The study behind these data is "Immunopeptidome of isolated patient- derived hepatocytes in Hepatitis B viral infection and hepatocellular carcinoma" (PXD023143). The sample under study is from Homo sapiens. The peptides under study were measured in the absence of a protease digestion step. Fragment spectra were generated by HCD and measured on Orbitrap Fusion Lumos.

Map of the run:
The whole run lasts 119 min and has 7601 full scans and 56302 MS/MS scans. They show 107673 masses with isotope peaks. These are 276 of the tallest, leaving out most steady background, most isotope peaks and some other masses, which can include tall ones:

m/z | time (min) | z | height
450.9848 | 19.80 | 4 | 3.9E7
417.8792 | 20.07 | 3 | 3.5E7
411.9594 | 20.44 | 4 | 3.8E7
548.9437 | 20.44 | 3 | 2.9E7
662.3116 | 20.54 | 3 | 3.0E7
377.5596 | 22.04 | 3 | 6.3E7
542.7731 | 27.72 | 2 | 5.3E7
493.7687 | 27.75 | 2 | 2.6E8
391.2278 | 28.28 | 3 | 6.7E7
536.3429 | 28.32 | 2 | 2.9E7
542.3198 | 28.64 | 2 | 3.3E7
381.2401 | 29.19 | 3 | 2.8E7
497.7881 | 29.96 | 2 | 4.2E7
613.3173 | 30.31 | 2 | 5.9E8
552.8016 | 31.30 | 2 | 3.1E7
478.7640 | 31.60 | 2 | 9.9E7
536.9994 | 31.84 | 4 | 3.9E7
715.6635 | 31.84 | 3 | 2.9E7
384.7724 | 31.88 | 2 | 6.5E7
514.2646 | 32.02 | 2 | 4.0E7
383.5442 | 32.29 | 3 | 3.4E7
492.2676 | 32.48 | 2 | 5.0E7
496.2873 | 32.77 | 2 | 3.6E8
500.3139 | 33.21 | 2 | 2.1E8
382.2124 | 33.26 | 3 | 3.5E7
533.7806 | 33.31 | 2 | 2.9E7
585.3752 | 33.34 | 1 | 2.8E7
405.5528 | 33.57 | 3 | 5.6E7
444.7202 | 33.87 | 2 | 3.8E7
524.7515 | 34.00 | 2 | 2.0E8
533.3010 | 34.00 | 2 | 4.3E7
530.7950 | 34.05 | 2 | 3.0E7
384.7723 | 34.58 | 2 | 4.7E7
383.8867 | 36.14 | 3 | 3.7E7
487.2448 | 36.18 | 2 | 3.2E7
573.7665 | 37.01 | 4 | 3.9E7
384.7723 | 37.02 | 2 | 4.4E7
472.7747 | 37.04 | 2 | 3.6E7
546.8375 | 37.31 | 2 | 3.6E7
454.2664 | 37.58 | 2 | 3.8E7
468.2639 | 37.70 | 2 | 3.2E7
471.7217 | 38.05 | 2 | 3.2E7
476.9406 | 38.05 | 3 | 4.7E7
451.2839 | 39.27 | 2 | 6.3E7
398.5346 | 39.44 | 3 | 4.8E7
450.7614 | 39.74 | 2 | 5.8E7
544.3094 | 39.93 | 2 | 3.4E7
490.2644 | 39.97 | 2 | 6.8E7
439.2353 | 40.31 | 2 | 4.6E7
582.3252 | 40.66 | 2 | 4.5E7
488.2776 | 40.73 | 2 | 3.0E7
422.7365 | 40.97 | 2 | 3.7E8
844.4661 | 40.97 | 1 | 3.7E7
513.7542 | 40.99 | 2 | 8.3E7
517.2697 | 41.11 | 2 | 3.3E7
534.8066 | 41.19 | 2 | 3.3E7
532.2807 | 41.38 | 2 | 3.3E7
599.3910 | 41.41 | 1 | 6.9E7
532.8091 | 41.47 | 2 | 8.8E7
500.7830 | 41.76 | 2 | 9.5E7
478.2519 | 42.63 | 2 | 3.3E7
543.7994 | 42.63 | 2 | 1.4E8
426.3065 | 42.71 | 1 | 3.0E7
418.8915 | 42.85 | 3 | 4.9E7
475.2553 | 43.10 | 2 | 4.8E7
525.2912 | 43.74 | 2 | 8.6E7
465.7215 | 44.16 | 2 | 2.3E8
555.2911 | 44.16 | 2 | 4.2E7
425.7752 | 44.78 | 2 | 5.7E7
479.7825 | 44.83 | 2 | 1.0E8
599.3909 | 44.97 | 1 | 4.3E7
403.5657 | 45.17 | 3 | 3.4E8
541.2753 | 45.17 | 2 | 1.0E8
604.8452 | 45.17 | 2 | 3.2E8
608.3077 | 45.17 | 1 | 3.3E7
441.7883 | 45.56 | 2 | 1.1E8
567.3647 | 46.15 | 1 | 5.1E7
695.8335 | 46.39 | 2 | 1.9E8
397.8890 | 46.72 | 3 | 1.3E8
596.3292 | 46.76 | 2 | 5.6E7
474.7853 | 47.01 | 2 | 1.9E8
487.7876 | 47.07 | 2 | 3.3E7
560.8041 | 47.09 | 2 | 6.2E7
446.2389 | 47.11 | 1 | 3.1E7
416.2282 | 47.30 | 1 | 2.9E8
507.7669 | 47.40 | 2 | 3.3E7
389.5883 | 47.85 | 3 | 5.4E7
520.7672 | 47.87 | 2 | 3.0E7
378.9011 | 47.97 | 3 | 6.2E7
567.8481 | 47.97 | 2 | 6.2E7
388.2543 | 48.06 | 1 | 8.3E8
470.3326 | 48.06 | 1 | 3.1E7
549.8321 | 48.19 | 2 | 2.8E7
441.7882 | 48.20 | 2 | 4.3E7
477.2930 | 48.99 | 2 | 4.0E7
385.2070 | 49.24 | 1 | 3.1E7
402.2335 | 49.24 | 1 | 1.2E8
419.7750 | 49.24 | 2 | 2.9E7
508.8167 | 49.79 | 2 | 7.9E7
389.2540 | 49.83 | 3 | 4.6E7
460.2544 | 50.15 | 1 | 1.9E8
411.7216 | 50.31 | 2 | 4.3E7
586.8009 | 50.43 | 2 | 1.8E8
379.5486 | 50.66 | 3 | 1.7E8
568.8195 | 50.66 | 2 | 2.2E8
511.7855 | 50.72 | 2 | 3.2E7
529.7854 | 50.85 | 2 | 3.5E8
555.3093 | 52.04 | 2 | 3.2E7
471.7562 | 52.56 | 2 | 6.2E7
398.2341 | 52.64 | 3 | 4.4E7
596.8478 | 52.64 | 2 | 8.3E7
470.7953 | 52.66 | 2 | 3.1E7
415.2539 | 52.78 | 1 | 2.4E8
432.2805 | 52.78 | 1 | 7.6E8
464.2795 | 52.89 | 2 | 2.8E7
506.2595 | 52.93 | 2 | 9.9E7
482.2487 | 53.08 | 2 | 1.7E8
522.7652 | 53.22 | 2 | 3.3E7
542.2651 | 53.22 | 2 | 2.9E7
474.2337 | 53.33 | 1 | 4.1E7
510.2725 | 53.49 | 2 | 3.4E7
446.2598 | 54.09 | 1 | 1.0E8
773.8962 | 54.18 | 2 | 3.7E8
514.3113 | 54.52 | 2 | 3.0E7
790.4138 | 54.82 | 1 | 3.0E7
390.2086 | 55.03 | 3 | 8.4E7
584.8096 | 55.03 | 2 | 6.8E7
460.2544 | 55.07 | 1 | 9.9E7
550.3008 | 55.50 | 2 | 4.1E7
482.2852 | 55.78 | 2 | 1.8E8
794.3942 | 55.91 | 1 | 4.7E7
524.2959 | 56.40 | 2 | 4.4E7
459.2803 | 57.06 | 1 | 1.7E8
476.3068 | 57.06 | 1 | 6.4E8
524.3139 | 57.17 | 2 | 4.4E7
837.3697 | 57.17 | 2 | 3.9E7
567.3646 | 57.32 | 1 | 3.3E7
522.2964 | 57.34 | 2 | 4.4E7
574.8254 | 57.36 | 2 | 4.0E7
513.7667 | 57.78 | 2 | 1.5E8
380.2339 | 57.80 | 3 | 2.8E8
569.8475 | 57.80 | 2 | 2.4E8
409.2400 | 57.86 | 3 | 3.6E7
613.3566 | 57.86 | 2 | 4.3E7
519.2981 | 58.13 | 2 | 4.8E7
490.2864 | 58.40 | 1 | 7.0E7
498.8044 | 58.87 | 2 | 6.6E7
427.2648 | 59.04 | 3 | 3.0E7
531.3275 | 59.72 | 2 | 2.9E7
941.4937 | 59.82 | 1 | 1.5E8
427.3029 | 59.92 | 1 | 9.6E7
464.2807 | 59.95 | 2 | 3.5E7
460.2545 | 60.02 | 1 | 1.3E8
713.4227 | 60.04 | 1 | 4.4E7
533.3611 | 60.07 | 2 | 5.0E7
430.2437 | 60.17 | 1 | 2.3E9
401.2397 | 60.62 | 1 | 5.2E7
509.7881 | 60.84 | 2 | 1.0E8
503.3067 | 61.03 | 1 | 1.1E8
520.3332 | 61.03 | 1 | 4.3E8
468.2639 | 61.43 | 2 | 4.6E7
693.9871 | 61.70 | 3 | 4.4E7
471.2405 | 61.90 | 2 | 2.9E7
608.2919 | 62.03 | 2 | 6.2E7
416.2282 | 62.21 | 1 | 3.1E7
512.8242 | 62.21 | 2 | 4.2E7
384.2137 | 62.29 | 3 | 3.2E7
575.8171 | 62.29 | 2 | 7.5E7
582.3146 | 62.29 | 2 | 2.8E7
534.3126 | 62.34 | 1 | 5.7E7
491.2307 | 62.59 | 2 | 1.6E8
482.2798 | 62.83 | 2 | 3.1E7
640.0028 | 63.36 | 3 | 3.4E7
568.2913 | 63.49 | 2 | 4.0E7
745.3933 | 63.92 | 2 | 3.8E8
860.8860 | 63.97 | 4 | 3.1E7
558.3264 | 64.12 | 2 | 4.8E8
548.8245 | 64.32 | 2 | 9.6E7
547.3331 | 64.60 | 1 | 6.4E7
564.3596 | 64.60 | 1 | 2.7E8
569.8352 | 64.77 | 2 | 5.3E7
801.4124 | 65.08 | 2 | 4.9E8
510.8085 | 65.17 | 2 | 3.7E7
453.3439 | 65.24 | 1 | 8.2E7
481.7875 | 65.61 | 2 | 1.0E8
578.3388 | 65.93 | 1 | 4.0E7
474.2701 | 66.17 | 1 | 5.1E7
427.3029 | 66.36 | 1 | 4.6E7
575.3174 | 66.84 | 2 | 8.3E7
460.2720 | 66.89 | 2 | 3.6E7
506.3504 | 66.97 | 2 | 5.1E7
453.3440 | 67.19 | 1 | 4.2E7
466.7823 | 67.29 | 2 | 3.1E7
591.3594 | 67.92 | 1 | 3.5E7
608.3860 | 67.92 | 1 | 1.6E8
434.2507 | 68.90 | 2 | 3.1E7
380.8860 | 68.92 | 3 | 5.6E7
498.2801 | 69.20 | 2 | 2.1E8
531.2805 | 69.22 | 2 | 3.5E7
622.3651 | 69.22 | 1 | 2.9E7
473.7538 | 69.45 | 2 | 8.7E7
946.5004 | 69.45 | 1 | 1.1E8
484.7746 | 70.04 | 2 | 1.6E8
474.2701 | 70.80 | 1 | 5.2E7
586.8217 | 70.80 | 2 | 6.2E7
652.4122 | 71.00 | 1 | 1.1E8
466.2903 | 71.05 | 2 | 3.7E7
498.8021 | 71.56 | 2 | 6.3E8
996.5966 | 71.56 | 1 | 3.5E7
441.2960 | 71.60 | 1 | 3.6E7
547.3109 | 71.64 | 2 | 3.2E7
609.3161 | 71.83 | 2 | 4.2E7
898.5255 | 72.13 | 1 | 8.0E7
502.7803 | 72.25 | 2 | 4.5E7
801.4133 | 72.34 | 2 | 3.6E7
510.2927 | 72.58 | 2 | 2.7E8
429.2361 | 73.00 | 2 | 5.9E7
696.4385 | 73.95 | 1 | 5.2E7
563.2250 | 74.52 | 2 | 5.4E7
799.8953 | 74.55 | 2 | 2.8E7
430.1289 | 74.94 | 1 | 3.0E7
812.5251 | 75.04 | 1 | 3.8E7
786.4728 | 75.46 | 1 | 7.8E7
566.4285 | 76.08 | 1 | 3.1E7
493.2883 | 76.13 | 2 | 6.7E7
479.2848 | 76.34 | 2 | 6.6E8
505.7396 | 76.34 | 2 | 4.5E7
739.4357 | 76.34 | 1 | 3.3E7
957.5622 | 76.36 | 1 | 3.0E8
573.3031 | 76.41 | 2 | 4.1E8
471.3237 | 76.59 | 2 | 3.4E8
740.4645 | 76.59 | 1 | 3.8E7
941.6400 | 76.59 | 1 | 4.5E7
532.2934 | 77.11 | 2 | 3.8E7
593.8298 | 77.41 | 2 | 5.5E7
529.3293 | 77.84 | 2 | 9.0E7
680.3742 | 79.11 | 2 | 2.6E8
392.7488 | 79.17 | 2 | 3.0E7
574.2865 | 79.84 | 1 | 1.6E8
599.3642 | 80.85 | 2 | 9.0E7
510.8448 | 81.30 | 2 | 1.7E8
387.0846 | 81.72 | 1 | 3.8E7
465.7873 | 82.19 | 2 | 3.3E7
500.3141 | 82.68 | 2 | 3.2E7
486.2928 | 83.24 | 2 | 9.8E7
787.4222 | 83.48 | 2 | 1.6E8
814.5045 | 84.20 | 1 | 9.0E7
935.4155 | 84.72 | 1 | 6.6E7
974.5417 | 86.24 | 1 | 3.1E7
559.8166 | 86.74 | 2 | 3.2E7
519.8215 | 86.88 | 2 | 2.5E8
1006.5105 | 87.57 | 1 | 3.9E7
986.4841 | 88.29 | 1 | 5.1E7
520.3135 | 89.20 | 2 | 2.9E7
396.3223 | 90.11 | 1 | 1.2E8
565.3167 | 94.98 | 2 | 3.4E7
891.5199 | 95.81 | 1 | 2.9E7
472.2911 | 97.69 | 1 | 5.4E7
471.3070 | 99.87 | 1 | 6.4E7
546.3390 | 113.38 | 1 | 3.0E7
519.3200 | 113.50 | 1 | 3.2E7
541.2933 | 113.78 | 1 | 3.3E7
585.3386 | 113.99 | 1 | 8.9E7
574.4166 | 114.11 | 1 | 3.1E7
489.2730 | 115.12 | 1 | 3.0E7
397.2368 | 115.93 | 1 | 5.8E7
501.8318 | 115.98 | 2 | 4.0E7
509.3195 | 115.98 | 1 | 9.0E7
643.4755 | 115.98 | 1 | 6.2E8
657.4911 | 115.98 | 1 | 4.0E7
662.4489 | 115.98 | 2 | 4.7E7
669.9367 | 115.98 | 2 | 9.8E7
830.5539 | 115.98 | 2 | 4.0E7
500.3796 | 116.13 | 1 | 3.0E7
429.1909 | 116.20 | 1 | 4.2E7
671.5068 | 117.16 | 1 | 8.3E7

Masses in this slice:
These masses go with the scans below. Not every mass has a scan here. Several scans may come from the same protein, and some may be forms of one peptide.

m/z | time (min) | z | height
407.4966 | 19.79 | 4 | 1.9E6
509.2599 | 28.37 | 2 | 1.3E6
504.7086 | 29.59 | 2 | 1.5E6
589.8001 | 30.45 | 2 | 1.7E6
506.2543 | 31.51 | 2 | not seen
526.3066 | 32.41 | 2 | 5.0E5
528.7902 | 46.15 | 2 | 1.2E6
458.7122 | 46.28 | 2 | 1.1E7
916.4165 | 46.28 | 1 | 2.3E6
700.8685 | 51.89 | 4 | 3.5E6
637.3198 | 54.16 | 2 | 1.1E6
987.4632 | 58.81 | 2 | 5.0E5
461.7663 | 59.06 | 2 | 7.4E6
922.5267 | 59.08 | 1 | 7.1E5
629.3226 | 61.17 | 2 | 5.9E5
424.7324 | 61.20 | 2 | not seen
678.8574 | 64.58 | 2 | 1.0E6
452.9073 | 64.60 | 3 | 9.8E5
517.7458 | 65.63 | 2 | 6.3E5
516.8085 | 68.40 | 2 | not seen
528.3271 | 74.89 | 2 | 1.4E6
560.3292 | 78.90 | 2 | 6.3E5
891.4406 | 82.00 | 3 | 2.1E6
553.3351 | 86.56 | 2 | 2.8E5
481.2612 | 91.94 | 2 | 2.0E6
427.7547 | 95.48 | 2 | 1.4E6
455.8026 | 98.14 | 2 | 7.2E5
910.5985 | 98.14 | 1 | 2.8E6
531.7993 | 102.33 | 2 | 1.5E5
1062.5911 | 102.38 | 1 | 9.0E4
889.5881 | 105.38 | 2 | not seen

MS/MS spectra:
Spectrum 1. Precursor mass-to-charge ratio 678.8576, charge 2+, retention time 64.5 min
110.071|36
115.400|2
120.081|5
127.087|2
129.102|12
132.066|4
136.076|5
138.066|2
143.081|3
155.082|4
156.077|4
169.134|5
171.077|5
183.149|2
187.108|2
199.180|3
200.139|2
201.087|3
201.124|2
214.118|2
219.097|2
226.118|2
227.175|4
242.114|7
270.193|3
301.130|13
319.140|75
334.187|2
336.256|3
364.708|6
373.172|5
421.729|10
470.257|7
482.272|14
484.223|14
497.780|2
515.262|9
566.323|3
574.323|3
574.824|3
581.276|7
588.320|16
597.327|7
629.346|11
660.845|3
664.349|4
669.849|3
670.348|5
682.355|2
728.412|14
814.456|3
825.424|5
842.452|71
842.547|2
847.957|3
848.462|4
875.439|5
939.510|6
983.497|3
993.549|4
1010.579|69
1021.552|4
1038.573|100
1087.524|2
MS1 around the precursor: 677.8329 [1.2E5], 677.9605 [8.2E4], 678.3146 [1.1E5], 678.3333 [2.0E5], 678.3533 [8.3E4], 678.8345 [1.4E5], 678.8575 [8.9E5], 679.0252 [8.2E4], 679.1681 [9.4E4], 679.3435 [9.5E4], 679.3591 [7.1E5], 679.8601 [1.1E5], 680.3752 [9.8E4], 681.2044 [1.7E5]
Fragment annotation: H immonium = 110.071, F immonium = 120.081, Y immonium = 136.076, int(VN) = 214.118, b2 = 270.193, y2-H2O = 301.130, y2 = 319.140, int(PVH) = 334.187, b6++ = 364.708, b7++ = 421.729, b8++ = 470.257, b4 = 482.272, y4 = 515.262, b10++ = 588.320, b5 = 629.346, precursor-H2O++ = 669.849, precursor-NH3++ = 670.348, b6 = 728.412, a7 = 814.456, b7-NH3 = 825.424, b7 = 842.452, y7 = 875.439, b8 = 939.510, a9 = 1010.579, b9-NH3 = 1021.552, b9 = 1038.573, y9 = 1087.524
Suggested sequence: RLPDFVNPVHY (confidence 99%)

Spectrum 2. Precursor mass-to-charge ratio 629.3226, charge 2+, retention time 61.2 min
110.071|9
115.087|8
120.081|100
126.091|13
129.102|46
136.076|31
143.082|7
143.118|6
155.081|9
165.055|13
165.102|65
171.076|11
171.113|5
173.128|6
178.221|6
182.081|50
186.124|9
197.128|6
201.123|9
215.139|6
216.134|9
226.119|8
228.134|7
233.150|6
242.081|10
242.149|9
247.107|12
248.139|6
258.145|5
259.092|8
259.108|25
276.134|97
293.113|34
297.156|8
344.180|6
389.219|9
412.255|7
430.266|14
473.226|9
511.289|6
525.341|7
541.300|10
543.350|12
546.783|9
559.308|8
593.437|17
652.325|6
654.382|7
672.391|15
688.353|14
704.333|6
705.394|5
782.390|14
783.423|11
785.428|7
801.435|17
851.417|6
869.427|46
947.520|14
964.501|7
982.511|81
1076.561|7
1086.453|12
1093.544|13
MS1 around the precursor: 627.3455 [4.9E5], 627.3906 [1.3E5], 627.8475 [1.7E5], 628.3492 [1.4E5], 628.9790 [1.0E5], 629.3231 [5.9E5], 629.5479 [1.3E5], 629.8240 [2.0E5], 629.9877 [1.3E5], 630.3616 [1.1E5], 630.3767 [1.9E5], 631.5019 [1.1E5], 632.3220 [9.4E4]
Fragment annotation: F immonium = 120.081, Y immonium = 136.076, int(IS-CO) = 173.128, y1 = 182.081, int(TI-H2O) = 197.128, int(IS) = 201.123, int(TI) = 215.139, int(SK) = 216.134, int(QI) = 242.149, a2 = 248.139, int(EE) = 259.092, b2-NH3 = 259.108, b2 = 276.134, y2-H2O = 293.113, int(TIE) = 344.180, b3 = 389.219, int(ISKT) = 430.266, int(TIEE) = 473.226, y9-H2O++ = 546.783, b6 = 705.394, y6 = 782.390, y7-H2O = 851.417, y7 = 869.427, b8 = 947.520, y8-H2O = 964.501, y8 = 982.511, b9 = 1076.561, y9-NH3 = 1093.544
Suggested sequence: FQISKTIEEY (confidence 99%)

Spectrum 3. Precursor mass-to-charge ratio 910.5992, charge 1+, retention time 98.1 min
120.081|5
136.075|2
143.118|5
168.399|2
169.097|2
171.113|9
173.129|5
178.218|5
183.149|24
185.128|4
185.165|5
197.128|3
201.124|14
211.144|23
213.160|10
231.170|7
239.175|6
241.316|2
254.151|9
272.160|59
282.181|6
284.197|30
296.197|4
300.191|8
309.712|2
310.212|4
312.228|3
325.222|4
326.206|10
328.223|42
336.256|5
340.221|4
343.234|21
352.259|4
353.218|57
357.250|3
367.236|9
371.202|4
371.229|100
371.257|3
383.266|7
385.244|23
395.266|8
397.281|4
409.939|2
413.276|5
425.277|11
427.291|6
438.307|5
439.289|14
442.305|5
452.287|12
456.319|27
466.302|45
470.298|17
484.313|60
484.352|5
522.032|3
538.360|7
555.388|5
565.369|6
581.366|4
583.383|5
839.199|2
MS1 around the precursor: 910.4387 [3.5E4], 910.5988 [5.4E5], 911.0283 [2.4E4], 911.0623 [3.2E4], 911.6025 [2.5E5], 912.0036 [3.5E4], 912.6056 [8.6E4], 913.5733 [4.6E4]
Fragment annotation: int(AV-CO) = 143.118, int(AV) = 171.113, a2 = 173.129, int(PI-CO) = 183.149, int(LA) = 185.128, int(VP) = 197.128, b2 = 201.124, int(PI) = 211.144, y2-H2O = 213.160, y2 = 231.170, b3 = 272.160, int(LAV) = 284.197, y3-H2O = 310.212, int(VLV) = 312.228, y3 = 328.223, a4 = 343.234, b4-H2O = 353.218, b4 = 371.229, int(AVLV) = 383.266, int(LAVL) = 397.281, y4 = 427.291, a5 = 456.319, b5-H2O = 466.302, b5 = 484.313, a6 = 555.388, b6-H2O = 565.369, b6 = 583.383
Suggested sequence: SLAVLVPIV (confidence 95%)

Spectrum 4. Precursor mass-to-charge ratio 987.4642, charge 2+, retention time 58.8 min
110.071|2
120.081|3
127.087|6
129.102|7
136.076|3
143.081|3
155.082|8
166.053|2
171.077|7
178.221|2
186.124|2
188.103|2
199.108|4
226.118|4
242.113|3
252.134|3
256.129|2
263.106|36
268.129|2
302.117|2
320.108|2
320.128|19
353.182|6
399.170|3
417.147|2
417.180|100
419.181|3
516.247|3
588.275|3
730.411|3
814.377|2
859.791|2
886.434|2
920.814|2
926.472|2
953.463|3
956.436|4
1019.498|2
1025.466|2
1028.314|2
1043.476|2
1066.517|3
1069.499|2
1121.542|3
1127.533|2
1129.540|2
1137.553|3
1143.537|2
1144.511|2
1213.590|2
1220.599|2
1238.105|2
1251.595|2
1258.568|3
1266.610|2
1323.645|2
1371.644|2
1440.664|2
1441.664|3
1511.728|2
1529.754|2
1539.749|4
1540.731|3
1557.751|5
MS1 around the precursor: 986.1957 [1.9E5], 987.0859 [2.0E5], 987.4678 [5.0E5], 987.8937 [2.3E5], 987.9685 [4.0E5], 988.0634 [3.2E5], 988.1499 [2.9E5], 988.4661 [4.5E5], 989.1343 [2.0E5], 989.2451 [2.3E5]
Fragment annotation: int(PG-CO) = 127.087, Y immonium = 136.076, int(PG) = 155.082, y1 = 166.053, y2-CH4SO = 199.108, int(PGP) = 252.134, y3-CH4SO = 256.129, y2 = 263.106, y3-H2O = 302.117, y3 = 320.128, y4-CH4SO = 353.182, y4-H2O = 399.170, y4 = 417.180, y5 = 516.247, b8 = 956.436, b9-H2O = 1025.466, b9 = 1043.476, b10 = 1144.511, b12 = 1258.568, b13 = 1371.644, b14-H2O = 1440.664, b14-H2O M+1 = 1441.664, a15 = 1529.754, b15 = 1557.751
Suggested sequence: LSYGYDEKSTGGISVPGPM[+15.9949] (confidence 99%)

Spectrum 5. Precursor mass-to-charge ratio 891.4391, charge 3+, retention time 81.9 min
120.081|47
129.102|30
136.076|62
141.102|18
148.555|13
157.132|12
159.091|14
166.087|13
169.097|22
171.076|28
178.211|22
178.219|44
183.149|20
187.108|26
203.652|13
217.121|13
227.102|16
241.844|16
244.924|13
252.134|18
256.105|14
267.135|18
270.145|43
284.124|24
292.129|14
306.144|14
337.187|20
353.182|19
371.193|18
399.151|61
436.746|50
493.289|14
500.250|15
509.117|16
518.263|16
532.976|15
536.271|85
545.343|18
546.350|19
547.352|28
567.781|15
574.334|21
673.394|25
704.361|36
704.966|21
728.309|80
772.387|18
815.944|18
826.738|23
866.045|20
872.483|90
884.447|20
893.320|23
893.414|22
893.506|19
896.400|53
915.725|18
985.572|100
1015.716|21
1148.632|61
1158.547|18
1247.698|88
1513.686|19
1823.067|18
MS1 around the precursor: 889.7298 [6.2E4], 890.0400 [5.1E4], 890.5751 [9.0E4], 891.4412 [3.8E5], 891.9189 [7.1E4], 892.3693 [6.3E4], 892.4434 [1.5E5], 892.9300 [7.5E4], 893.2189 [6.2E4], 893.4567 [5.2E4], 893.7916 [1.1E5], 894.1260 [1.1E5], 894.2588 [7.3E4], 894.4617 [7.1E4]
Fragment annotation: -
Suggested sequence: unknown

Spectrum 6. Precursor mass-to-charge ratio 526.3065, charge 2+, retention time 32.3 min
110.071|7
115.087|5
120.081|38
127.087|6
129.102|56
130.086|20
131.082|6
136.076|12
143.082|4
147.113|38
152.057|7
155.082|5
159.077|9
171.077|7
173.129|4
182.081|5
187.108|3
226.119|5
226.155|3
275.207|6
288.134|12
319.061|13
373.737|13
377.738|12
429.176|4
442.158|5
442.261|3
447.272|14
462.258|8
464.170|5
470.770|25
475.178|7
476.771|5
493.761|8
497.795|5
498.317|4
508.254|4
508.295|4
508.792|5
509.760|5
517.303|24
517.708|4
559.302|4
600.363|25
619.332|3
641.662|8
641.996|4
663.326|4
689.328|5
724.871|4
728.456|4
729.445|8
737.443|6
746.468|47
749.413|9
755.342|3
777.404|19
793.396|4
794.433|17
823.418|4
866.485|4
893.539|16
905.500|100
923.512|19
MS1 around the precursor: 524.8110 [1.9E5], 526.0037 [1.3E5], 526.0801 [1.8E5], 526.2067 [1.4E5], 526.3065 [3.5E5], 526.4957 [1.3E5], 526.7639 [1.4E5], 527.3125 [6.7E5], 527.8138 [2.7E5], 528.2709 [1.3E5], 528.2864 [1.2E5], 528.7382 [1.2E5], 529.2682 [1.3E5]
Fragment annotation: F immonium = 120.081, y1-H2O = 129.102, y1-NH3 = 130.086, a2 = 131.082, y1 = 147.113, b2 = 159.077, y2 = 275.207, b3-H2O = 288.134, y6++ = 373.737, y7++ = 447.272, y8++ = 497.795, precursor-H2O++ = 517.303, b5 = 559.302, int(PRAFK) = 600.363, y6-NH3 = 729.445, y6 = 746.468, a7 = 749.413, b7 = 777.404, y7 = 893.539, b8 = 905.500
Suggested sequence: GTFPRAFKK (confidence 99%)

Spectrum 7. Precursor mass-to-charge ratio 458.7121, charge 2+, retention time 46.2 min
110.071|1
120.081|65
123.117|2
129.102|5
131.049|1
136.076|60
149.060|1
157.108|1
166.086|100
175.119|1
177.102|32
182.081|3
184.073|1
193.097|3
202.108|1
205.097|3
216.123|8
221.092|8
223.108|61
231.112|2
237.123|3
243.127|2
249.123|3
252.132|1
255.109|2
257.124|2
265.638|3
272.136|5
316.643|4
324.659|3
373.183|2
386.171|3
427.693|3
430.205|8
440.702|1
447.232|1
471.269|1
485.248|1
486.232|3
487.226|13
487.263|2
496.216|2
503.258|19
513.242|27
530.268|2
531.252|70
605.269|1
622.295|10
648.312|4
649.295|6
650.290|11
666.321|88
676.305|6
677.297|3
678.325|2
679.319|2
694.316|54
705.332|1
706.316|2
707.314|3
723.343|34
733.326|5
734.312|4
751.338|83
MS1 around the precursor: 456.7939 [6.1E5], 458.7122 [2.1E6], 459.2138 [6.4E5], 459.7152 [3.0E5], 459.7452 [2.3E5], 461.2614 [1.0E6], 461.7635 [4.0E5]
Fragment annotation: F immonium = 120.081, Y immonium = 136.076, y1 = 166.086, int(YG-CO) = 193.097, y2-H2O = 205.097, int(YG) = 221.092, y2 = 223.108, b2-NH3 = 255.109, b5-H2O++ = 257.124, b2 = 272.136, b3 = 373.183, y3 = 386.171, b4 = 430.205, a5 = 503.258, b5-H2O = 513.242, b5 = 531.252, a6 = 666.321, b6-H2O = 676.305, b6 = 694.316, a7 = 723.343, b7-H2O = 733.326, b7-NH3 = 734.312, b7 = 751.338
Suggested sequence: RDTGTYGF (confidence 99%)

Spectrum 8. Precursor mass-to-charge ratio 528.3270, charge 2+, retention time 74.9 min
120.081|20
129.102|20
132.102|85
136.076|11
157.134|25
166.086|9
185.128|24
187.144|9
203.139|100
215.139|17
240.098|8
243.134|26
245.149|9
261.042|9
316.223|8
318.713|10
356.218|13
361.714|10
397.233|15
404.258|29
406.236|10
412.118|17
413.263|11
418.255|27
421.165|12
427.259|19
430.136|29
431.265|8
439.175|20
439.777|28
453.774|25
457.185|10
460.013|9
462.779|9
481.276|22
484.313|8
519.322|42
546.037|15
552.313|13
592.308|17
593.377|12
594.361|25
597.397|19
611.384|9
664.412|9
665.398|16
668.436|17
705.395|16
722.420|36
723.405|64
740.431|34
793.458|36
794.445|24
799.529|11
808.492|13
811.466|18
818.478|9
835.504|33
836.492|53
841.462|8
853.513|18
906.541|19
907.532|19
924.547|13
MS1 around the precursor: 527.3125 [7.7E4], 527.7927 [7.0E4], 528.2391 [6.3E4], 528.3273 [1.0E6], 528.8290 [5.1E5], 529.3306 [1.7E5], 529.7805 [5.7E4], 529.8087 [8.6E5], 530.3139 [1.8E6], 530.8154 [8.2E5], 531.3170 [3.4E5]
Fragment annotation: y1 = 132.102, y2-H2O = 185.128, y2 = 203.139, int(LE-CO) = 215.139, b2-NH3 = 240.098, int(LE) = 243.134, y3 = 316.223, int(LLE) = 356.218, b6-H2O++ = 361.714, b7-H2O++ = 418.255, b7++ = 427.259, b8-H2O++ = 453.774, b8++ = 462.779, b4-NH3 = 481.276, int(KLLE) = 484.313, precursor-H2O++ = 519.322, b5-H2O = 593.377, b5-NH3 = 594.361, b5 = 611.384, b6-H2O = 722.420, b6-NH3 = 723.405, b6 = 740.431, y7 = 799.529, b7-H2O = 835.504, b7-NH3 = 836.492, b7 = 853.513, b8-H2O = 906.541, b8-NH3 = 907.532, b8 = 924.547
Suggested sequence: QQKLLELAL (confidence 99%)

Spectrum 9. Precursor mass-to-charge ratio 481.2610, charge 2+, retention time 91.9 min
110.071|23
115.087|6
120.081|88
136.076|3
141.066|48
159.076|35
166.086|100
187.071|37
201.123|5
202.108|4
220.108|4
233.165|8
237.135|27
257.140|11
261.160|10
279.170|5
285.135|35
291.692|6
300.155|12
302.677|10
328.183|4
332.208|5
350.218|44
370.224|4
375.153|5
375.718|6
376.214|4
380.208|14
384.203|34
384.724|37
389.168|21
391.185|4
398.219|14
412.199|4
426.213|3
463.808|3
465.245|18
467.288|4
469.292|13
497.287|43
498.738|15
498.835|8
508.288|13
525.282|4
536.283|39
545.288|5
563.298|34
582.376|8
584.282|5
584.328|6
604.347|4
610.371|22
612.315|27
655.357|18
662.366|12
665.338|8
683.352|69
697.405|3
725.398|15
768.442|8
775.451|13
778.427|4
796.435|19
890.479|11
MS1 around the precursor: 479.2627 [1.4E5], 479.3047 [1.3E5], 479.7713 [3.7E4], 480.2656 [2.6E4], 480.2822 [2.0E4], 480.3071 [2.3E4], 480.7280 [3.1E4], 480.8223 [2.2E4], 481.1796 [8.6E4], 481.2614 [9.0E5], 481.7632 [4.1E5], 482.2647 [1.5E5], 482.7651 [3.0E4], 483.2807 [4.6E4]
Fragment annotation: H immonium = 110.071, F immonium = 120.081, a2 = 159.076, y1 = 166.086, b2 = 187.071, int(VH) = 237.135, int(HF-CO) = 257.140, y2-H2O = 261.160, y2 = 279.170, int(HF) = 285.135, b3 = 300.155, int(LVH) = 350.218, int(VHF) = 384.203, int(HFL) = 398.219, int(DLVH) = 465.245, int(LVHF) = 497.287, a5 = 508.288, b5 = 536.283, y4-H2O = 545.288, y4 = 563.298, a6 = 655.357, y5 = 662.366, b6-H2O = 665.338, b6 = 683.352, a7 = 768.442, y6 = 775.451, b7-H2O = 778.427, b7 = 796.435, y7 = 890.479
Suggested sequence: ADLVHFLF (confidence 99%)

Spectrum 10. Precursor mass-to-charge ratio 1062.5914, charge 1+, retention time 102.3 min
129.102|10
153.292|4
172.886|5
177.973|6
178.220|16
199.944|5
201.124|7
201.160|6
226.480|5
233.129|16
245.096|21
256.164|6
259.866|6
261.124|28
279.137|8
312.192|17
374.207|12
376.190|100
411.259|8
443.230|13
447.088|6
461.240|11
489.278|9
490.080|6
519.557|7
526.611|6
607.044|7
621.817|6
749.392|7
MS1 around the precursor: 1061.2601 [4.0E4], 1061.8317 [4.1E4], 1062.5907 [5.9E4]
Fragment annotation: b2 = 201.124, y2 = 279.137, y3-CH4SO = 312.192, int(LPY) = 374.207, y3 = 376.190, b4 = 411.259, y4 = 489.278, y6 = 749.392
Suggested sequence: SLLPYLPM[+15.9949]L (confidence 99%)

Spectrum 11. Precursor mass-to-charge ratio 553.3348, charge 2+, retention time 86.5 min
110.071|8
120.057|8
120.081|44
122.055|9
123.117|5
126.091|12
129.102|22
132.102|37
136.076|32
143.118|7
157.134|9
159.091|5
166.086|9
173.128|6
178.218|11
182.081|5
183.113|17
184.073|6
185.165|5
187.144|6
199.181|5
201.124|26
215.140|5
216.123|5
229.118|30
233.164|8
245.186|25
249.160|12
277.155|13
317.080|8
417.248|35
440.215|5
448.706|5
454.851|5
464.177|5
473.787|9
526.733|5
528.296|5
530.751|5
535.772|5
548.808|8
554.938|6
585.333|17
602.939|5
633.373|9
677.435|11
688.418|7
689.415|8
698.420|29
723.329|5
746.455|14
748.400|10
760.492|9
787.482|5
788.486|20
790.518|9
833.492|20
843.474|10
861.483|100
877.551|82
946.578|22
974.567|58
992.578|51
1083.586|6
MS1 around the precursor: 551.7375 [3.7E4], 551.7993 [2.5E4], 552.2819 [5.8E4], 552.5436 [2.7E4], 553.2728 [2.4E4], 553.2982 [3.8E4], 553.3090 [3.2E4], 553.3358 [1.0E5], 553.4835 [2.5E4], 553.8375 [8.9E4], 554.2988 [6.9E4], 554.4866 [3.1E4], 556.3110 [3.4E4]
Fragment annotation: y1 = 132.102, Y immonium = 136.076, a2 = 201.124, b2 = 229.118, y2 = 245.186, int(IY-CO) = 249.160, int(IY) = 277.155, b5 = 585.333, y5 = 677.435, b6 = 698.420, y6 = 790.518, a7 = 833.492, b7-H2O = 843.474, b7 = 861.483, y7 = 877.551, a8 = 946.578, b8 = 974.567, y8 = 992.578
Suggested sequence: LDSLRIYLL (confidence 99%)

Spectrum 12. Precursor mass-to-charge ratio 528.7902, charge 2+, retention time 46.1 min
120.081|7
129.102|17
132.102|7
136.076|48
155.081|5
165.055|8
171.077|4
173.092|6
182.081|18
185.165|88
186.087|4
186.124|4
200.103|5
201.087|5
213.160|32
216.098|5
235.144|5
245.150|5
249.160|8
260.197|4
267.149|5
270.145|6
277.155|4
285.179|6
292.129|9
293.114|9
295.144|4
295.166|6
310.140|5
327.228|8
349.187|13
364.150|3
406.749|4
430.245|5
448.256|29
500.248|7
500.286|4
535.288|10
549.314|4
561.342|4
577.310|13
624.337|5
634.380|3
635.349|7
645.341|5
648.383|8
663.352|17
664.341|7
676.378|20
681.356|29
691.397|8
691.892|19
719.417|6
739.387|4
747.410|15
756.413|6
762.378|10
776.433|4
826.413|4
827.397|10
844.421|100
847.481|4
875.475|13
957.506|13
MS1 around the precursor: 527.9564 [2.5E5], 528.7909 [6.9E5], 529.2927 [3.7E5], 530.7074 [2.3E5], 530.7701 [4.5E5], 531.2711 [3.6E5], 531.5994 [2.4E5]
Fragment annotation: Y immonium = 136.076, y1 = 182.081, a2 = 185.165, int(GK) = 186.124, b2 = 213.160, int(SQ) = 216.098, int(LY-CO) = 249.160, int(LY) = 277.155, y2-H2O = 292.129, y2-NH3 = 293.114, y2 = 310.140, int(YGK) = 349.187, int(YGKV) = 448.256, b5 = 561.342, y5 = 624.337, y6-H2O = 663.352, y6 = 681.356, y7-H2O = 826.413, y7-NH3 = 827.397, y7 = 844.421, y8 = 957.506
Suggested sequence: VLYGKVSQY (confidence 99%)

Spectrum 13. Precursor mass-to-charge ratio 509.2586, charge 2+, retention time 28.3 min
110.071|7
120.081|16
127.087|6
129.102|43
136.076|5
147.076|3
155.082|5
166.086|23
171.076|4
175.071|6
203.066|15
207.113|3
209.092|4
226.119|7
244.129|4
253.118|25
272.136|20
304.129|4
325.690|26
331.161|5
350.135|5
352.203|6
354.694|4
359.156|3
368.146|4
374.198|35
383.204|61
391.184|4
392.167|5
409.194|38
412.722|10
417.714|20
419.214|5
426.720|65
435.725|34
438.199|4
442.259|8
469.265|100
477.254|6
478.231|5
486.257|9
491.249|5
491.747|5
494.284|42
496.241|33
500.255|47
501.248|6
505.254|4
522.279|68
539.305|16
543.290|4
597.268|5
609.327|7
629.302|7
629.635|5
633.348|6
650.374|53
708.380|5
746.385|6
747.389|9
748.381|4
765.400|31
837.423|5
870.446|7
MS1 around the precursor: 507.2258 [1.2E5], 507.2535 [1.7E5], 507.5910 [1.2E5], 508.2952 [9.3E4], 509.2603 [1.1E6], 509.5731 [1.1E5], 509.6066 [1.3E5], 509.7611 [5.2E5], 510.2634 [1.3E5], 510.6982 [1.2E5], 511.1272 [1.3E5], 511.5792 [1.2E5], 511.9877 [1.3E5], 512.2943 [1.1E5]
Fragment annotation: H immonium = 110.071, F immonium = 120.081, y1 = 166.086, int(DS-CO) = 175.071, int(DS) = 203.066, int(KD) = 244.129, y2 = 253.118, b2 = 272.136, b5++ = 325.690, int(KDS) = 331.161, y3-H2O = 350.135, y3 = 368.146, b6-H2O++ = 374.198, b6++ = 383.204, b3-H2O = 391.184, b3-NH3 = 392.167, b3 = 409.194, b7-H2O++ = 417.714, b7++ = 426.720, y4-H2O = 478.231, a4 = 494.284, y4 = 496.241, precursor-H2O++ = 500.255, b4-NH3 = 505.254, b4 = 522.279, y5 = 609.327, b5-NH3 = 633.348, b5 = 650.374, y6 = 746.385, b6-H2O = 747.389, b6-NH3 = 748.381, b6 = 765.400
Suggested sequence: RDHIKDSF (confidence 99%)

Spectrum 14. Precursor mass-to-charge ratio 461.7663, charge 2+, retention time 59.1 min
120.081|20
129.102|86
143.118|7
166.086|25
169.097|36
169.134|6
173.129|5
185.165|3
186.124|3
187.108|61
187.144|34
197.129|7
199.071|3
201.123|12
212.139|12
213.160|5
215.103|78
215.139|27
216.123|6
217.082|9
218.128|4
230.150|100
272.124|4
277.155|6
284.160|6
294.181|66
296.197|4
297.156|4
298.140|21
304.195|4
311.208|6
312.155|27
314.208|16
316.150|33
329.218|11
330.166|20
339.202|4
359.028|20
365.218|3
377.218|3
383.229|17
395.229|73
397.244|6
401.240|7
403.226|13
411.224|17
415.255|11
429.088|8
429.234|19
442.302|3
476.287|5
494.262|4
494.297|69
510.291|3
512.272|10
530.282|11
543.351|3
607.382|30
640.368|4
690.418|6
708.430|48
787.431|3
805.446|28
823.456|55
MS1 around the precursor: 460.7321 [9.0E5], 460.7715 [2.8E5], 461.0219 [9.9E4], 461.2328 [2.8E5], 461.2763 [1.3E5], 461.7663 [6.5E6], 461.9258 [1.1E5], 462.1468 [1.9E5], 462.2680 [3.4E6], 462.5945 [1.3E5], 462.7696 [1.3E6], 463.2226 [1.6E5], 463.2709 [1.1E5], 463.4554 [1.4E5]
Fragment annotation: F immonium = 120.081, y1 = 166.086, int(VT-CO) = 173.129, int(LV-CO) = 185.165, a2 = 187.108, int(TL-CO) = 187.144, int(TL-H2O) = 197.129, int(DT-H2O) = 199.071, int(VT) = 201.123, int(TK-H2O) = 212.139, int(LV) = 213.160, b2 = 215.103, int(TL) = 215.139, int(DT) = 217.082, int(TK) = 230.150, y2-NH3 = 277.155, y2 = 294.181, int(TLV-H2O) = 296.197, b3-H2O = 298.140, y5++ = 304.195, int(VTK-H2O) = 311.208, int(DTL-H2O) = 312.155, int(TLV) = 314.208, b3 = 316.150, int(VTK) = 329.218, int(DTL) = 330.166, y3-H2O = 377.218, y3 = 395.229, a4 = 401.240, y7-H2O++ = 403.226, b4-H2O = 411.224, int(TLVT) = 415.255, b4 = 429.234, int(LVTK) = 442.302, y4-H2O = 476.287, y4 = 494.297, b5-H2O = 510.291, y5 = 607.382, y6-H2O = 690.418, y6 = 708.430, y7-H2O = 805.446, y7 = 823.456
Suggested sequence: VDTLVTKF (confidence 99%)

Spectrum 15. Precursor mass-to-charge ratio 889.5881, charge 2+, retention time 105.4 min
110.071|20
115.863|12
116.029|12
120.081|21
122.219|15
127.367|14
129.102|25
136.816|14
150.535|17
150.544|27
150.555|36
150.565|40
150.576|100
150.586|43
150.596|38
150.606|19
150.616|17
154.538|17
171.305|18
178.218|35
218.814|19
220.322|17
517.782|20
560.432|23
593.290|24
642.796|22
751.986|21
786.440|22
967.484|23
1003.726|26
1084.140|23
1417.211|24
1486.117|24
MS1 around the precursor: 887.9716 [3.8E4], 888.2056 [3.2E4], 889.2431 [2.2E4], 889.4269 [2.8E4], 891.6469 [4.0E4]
Fragment annotation: -
Suggested sequence: none found

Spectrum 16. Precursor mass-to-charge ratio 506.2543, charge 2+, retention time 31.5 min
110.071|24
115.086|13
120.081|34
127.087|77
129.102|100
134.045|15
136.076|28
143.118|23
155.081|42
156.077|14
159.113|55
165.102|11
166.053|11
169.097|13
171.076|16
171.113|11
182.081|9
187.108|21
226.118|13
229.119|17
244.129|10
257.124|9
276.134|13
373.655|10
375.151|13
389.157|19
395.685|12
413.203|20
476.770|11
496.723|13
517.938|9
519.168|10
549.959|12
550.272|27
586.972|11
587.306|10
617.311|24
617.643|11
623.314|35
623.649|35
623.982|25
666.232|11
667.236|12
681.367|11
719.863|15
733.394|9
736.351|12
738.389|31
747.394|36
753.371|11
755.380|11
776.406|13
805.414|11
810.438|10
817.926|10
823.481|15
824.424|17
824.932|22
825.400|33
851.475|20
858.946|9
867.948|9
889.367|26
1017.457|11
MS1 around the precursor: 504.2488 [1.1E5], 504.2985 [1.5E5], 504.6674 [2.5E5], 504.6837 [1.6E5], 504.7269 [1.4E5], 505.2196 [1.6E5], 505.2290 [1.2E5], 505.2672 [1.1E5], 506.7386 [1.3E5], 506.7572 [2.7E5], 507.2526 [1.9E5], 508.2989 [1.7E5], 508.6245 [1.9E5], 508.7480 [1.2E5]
Fragment annotation: H immonium = 110.071, F immonium = 120.081, y1 = 156.077, a2 = 159.113, b2-H2O = 169.097, b2 = 187.108, y2 = 257.124, y7++ = 413.203, y5 = 550.272, b7 = 755.380, y7 = 825.400
Suggested sequence: SVFQGHVTH (confidence 95%)

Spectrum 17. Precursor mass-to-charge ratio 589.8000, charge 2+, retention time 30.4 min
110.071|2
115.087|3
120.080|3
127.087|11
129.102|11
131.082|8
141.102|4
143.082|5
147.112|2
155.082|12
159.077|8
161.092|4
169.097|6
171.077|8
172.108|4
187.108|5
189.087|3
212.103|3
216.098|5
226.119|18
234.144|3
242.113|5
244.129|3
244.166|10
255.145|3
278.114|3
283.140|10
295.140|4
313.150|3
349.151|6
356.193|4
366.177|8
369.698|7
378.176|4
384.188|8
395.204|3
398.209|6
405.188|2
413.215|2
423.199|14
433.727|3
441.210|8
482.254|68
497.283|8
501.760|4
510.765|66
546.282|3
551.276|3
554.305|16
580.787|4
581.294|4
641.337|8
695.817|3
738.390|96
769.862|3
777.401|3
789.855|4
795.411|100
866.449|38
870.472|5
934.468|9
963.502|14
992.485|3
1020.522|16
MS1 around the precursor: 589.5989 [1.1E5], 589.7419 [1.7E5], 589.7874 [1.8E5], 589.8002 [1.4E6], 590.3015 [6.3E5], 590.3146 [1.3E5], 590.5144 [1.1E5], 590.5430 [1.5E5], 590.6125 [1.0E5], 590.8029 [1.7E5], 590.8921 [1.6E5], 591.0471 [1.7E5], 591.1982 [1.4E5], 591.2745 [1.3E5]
Fragment annotation: int(GP-CO) = 127.087, a2 = 131.082, int(PA-CO) = 141.102, int(GP) = 155.082, b2 = 159.077, int(PA) = 169.097, b3 = 216.098, int(GPA) = 226.119, int(SGP) = 242.113, int(GPAG) = 283.140, b4-H2O = 295.140, b4 = 313.150, a5 = 356.193, b5-H2O = 366.177, y8++ = 369.698, b5 = 384.188, y9++ = 398.209, a6 = 413.215, b6-H2O = 423.199, y10++ = 433.727, b6 = 441.210, y11++ = 482.254, b12++ = 501.760, y12++ = 510.765, y7 = 641.337, y8 = 738.390, y9-H2O = 777.401, y9 = 795.411, y10 = 866.449, y11 = 963.502, y12 = 1020.522
Suggested sequence: ASGPAGPRGPPGSA (confidence 98%)

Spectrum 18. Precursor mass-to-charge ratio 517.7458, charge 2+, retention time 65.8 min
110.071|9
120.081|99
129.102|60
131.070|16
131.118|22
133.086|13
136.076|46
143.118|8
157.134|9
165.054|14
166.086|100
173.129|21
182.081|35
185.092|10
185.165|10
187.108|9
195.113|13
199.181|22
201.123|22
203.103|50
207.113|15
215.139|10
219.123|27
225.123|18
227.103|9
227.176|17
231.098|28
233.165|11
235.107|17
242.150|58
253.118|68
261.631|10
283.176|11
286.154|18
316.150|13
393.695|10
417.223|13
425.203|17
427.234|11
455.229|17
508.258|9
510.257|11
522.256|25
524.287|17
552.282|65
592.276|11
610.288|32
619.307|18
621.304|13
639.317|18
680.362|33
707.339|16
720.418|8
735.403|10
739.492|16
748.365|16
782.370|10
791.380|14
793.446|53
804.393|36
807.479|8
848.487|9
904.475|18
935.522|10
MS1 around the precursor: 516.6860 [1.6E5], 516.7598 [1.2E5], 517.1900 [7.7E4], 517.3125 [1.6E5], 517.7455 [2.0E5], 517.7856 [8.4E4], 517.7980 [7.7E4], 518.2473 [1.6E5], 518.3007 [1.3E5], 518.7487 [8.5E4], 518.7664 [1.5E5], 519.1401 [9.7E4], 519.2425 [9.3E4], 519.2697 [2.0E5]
Fragment annotation: F immonium = 120.081, Y immonium = 136.076, y1 = 166.086, a2 = 203.103, b2 = 231.098, y2-H2O = 235.107, y2 = 253.118, b4 = 425.203, int(PPPY) = 455.229, b5 = 522.256, int(PPPPY) = 552.282, y5-H2O = 592.276, y5 = 610.288, b6 = 619.307, int(PPPPYS) = 639.317, y6 = 707.339, b7 = 782.370, y7 = 804.393
Suggested sequence: TEPPPPYSF (confidence 99%)

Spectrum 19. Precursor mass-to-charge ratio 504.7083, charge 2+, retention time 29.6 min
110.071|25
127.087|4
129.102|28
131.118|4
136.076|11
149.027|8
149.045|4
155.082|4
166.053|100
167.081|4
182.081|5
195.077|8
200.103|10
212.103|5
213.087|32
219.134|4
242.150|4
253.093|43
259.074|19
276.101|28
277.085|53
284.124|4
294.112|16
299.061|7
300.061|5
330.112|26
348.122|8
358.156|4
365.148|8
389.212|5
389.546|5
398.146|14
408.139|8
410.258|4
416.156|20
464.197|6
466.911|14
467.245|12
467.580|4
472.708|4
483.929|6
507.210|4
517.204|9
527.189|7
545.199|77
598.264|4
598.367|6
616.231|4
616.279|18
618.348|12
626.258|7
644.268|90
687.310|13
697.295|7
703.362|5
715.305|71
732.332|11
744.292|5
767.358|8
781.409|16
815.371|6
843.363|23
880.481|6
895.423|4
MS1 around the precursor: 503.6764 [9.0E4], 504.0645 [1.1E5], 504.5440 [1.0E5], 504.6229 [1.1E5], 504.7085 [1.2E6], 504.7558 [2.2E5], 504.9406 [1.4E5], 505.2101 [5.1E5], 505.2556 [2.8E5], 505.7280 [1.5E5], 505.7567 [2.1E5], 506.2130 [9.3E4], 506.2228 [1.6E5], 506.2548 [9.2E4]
Fragment annotation: H immonium = 110.071, Y immonium = 136.076, y1 = 166.053, int(AQ) = 200.103, b2 = 253.093, y2-H2O = 276.101, y2-NH3 = 277.085, y2 = 294.112, y3-NH3 = 348.122, b6++ = 358.156, y3 = 365.148, b3-H2O = 398.146, int(DYE) = 408.139, b3 = 416.156, precursor-CH4SO++ = 472.708, int(DYEV) = 507.210, a4 = 517.204, b4-H2O = 527.189, b4 = 545.199, b5-H2O = 626.258, b5 = 644.268, a6 = 687.310, b6-H2O = 697.295, b6 = 715.305, a7 = 815.371, b7 = 843.363
Suggested sequence: HDYEVAQM[+15.9949] (confidence 99%)

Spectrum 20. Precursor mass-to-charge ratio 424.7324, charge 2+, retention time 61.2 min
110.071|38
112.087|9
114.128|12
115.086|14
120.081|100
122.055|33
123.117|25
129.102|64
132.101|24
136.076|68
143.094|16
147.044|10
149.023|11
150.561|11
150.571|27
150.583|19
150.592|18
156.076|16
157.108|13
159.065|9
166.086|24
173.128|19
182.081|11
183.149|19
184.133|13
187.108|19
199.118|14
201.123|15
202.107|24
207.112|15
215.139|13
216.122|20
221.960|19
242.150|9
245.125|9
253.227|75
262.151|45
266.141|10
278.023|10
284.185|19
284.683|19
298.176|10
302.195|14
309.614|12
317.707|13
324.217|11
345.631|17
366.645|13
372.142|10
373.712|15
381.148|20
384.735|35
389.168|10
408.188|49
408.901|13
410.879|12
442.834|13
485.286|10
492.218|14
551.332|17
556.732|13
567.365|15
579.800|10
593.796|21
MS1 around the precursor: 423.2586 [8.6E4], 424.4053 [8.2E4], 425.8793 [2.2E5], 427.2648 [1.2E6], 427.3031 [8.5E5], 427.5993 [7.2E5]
Fragment annotation: -
Suggested sequence: no confident match

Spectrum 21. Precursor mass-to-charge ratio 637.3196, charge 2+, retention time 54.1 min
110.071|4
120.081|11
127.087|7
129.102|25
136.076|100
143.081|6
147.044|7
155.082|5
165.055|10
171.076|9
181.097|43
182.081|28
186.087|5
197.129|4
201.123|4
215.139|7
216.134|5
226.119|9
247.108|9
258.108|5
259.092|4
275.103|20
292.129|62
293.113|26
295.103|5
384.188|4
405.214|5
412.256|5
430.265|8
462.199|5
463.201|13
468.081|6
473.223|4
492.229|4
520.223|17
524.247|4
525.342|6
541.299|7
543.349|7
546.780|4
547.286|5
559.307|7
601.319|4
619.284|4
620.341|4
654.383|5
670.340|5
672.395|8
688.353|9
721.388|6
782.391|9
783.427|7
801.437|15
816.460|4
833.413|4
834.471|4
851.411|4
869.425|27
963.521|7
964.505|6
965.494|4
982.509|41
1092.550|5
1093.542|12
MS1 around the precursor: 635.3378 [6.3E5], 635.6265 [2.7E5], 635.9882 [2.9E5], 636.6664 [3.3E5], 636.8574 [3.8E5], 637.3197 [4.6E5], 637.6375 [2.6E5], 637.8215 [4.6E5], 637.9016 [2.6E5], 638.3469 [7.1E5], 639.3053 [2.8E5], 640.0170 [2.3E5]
Fragment annotation: Y immonium = 136.076, y1 = 182.081, int(TI-H2O) = 197.129, int(IS) = 201.123, int(TI) = 215.139, int(SK) = 216.134, int(EE) = 259.092, b2-NH3 = 275.103, b2 = 292.129, y2-H2O = 293.113, b3 = 405.214, int(ISKT) = 430.265, int(TIEE) = 473.223, b9++ = 546.780, b9++ M+1 = 547.286, b5 = 620.341, b6 = 721.388, y6 = 782.391, b7-H2O = 816.460, b7 = 834.471, y7-H2O = 851.411, y7 = 869.425, b8 = 963.521, y8-H2O = 964.505, y8 = 982.509, b9 = 1092.550, y9-NH3 = 1093.542
Suggested sequence: YQISKTIEEY (confidence 99%)

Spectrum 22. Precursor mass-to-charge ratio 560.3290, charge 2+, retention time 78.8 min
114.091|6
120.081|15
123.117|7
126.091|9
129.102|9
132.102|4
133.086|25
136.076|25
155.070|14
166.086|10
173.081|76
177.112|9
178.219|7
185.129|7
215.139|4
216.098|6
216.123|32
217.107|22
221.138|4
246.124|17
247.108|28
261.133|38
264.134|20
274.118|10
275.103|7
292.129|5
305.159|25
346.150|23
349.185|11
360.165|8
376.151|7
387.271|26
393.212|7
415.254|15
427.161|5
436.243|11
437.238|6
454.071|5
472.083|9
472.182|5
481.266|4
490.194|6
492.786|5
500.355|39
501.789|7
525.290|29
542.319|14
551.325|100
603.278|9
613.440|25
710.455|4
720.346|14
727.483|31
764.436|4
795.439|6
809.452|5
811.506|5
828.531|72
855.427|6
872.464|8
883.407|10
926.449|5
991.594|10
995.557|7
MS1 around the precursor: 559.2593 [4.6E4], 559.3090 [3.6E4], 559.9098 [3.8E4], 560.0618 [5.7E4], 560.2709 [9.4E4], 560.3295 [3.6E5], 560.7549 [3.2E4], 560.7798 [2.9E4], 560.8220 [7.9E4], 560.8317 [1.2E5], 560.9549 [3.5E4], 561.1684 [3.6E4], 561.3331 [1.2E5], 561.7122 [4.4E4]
Fragment annotation: Y immonium = 136.076, int(TN) = 216.098, a2 = 264.134, b2-H2O = 274.118, b2-NH3 = 275.103, b2 = 292.129, b3-NH3 = 376.151, y3 = 387.271, b7-H2O++ = 436.243, b4-NH3 = 490.194, b8-H2O++ = 492.786, y4 = 500.355, b8++ = 501.789, precursor-H2O++ = 551.325, b5-NH3 = 603.278, y5 = 613.440, y6-NH3 = 710.455, y6 = 727.483, y7-NH3 = 811.506, y7 = 828.531, b7-NH3 = 872.464, y8 = 991.594
Suggested sequence: QYTNLLRLV (confidence 99%)

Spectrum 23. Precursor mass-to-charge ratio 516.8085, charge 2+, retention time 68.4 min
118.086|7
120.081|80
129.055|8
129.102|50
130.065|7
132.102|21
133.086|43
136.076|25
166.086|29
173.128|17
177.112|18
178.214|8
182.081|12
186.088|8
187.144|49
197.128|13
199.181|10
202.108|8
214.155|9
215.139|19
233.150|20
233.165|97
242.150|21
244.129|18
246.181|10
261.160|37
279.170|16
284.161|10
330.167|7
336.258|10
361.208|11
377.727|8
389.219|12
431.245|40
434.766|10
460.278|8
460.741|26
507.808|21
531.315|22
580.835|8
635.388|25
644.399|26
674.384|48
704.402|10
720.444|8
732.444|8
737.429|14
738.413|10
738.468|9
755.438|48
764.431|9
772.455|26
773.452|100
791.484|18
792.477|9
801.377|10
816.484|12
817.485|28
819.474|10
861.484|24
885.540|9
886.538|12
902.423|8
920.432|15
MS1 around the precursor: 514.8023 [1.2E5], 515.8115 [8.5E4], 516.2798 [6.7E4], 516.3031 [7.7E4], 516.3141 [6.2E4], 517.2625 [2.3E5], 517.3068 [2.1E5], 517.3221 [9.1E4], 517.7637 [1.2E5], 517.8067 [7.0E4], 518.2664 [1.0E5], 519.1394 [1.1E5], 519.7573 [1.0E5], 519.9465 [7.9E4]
Fragment annotation: y1 = 118.086, F immonium = 120.081, a2 = 233.165, y2 = 246.181, b2 = 261.160, y3 = 361.208, y7-H2O++ = 377.727, b3 = 389.219, y4 = 460.278, precursor-H2O++ = 507.808, y5 = 531.315, y6 = 644.399, y7 = 772.455, y8 = 885.540
Suggested sequence: FLQLAVDKV (confidence 99%)

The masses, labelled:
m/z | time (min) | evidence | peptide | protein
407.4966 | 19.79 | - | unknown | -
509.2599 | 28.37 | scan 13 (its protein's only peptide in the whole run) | RDHIKDSF | MAX (rests on one peptide)
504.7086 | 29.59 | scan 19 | HDYEVAQM[+15.9949] | POGK
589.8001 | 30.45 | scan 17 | ASGPAGPRGPPGSA | COL1A1
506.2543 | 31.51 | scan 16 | SVFQGHVTH | IFI44
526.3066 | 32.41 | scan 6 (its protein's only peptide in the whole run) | GTFPRAFKK | BLOC1S4 (rests on one peptide)
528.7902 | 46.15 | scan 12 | VLYGKVSQY | UNC93A
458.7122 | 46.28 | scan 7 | RDTGTYGF | CPB2 (or a close relative)
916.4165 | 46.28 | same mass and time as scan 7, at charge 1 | RDTGTYGF | CPB2 (or a close relative)
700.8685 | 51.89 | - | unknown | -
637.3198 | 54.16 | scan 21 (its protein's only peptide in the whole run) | YQISKTIEEY | PGM5 (rests on one peptide)
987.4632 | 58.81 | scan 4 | LSYGYDEKSTGGISVPGPM[+15.9949] | COL1A1
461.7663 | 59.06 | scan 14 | VDTLVTKF | MMS19
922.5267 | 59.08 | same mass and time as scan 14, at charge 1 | VDTLVTKF | MMS19
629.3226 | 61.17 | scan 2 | FQISKTIEEY | PGM1
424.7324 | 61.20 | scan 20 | unknown | -
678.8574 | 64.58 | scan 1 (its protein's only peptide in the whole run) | RLPDFVNPVHY | ENPEP (rests on one peptide)
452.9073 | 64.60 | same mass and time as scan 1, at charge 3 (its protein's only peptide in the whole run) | RLPDFVNPVHY | ENPEP (rests on one peptide)
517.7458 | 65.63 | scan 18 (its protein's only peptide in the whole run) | TEPPPPYSF | TMEM92 (rests on one peptide)
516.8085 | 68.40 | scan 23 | FLQLAVDKV | MMS19
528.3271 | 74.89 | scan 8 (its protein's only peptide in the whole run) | QQKLLELAL | DNAJC1 (rests on one peptide)
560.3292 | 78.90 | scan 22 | QYTNLLRLV | CPB2
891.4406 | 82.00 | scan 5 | unknown | -
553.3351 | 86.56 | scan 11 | LDSLRIYLL | TRRAP
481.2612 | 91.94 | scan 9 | ADLVHFLF | EPS8
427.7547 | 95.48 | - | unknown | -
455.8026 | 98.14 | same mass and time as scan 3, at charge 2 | SLAVLVPIV | CPB2
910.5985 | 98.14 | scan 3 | SLAVLVPIV | CPB2
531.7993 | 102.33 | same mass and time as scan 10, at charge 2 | SLLPYLPM[+15.9949]L | TRRAP
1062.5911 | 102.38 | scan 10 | SLLPYLPM[+15.9949]L | TRRAP
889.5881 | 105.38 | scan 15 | unknown | -

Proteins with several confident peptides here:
- Scans 3, 7 and 22: 3 peptides of Carboxypeptidase B2 (CPB2, Q96IY4). These scans cover residues 5-13, 207-215 and 387-394 of its 423 residues. 1 of the peptides could also come from a close relative.
- Scans 4 and 17: 2 peptides of Collagen alpha-1(I) chain (COL1A1, P02452). These scans cover residues 163-181 and 1134-1147 of its 1464 residues.
- Scans 10 and 11: 2 peptides of Transformation/transcription domain-associated protein (TRRAP, Q9Y4A5). These scans cover residues 819-827 and 1825-1833 of its 3859 residues.
- Scans 14 and 23: 2 peptides of MMS19 nucleotide excision repair protein homolog (MMS19, Q96T76). These scans cover residues 777-785 and 952-959 of its 1030 residues.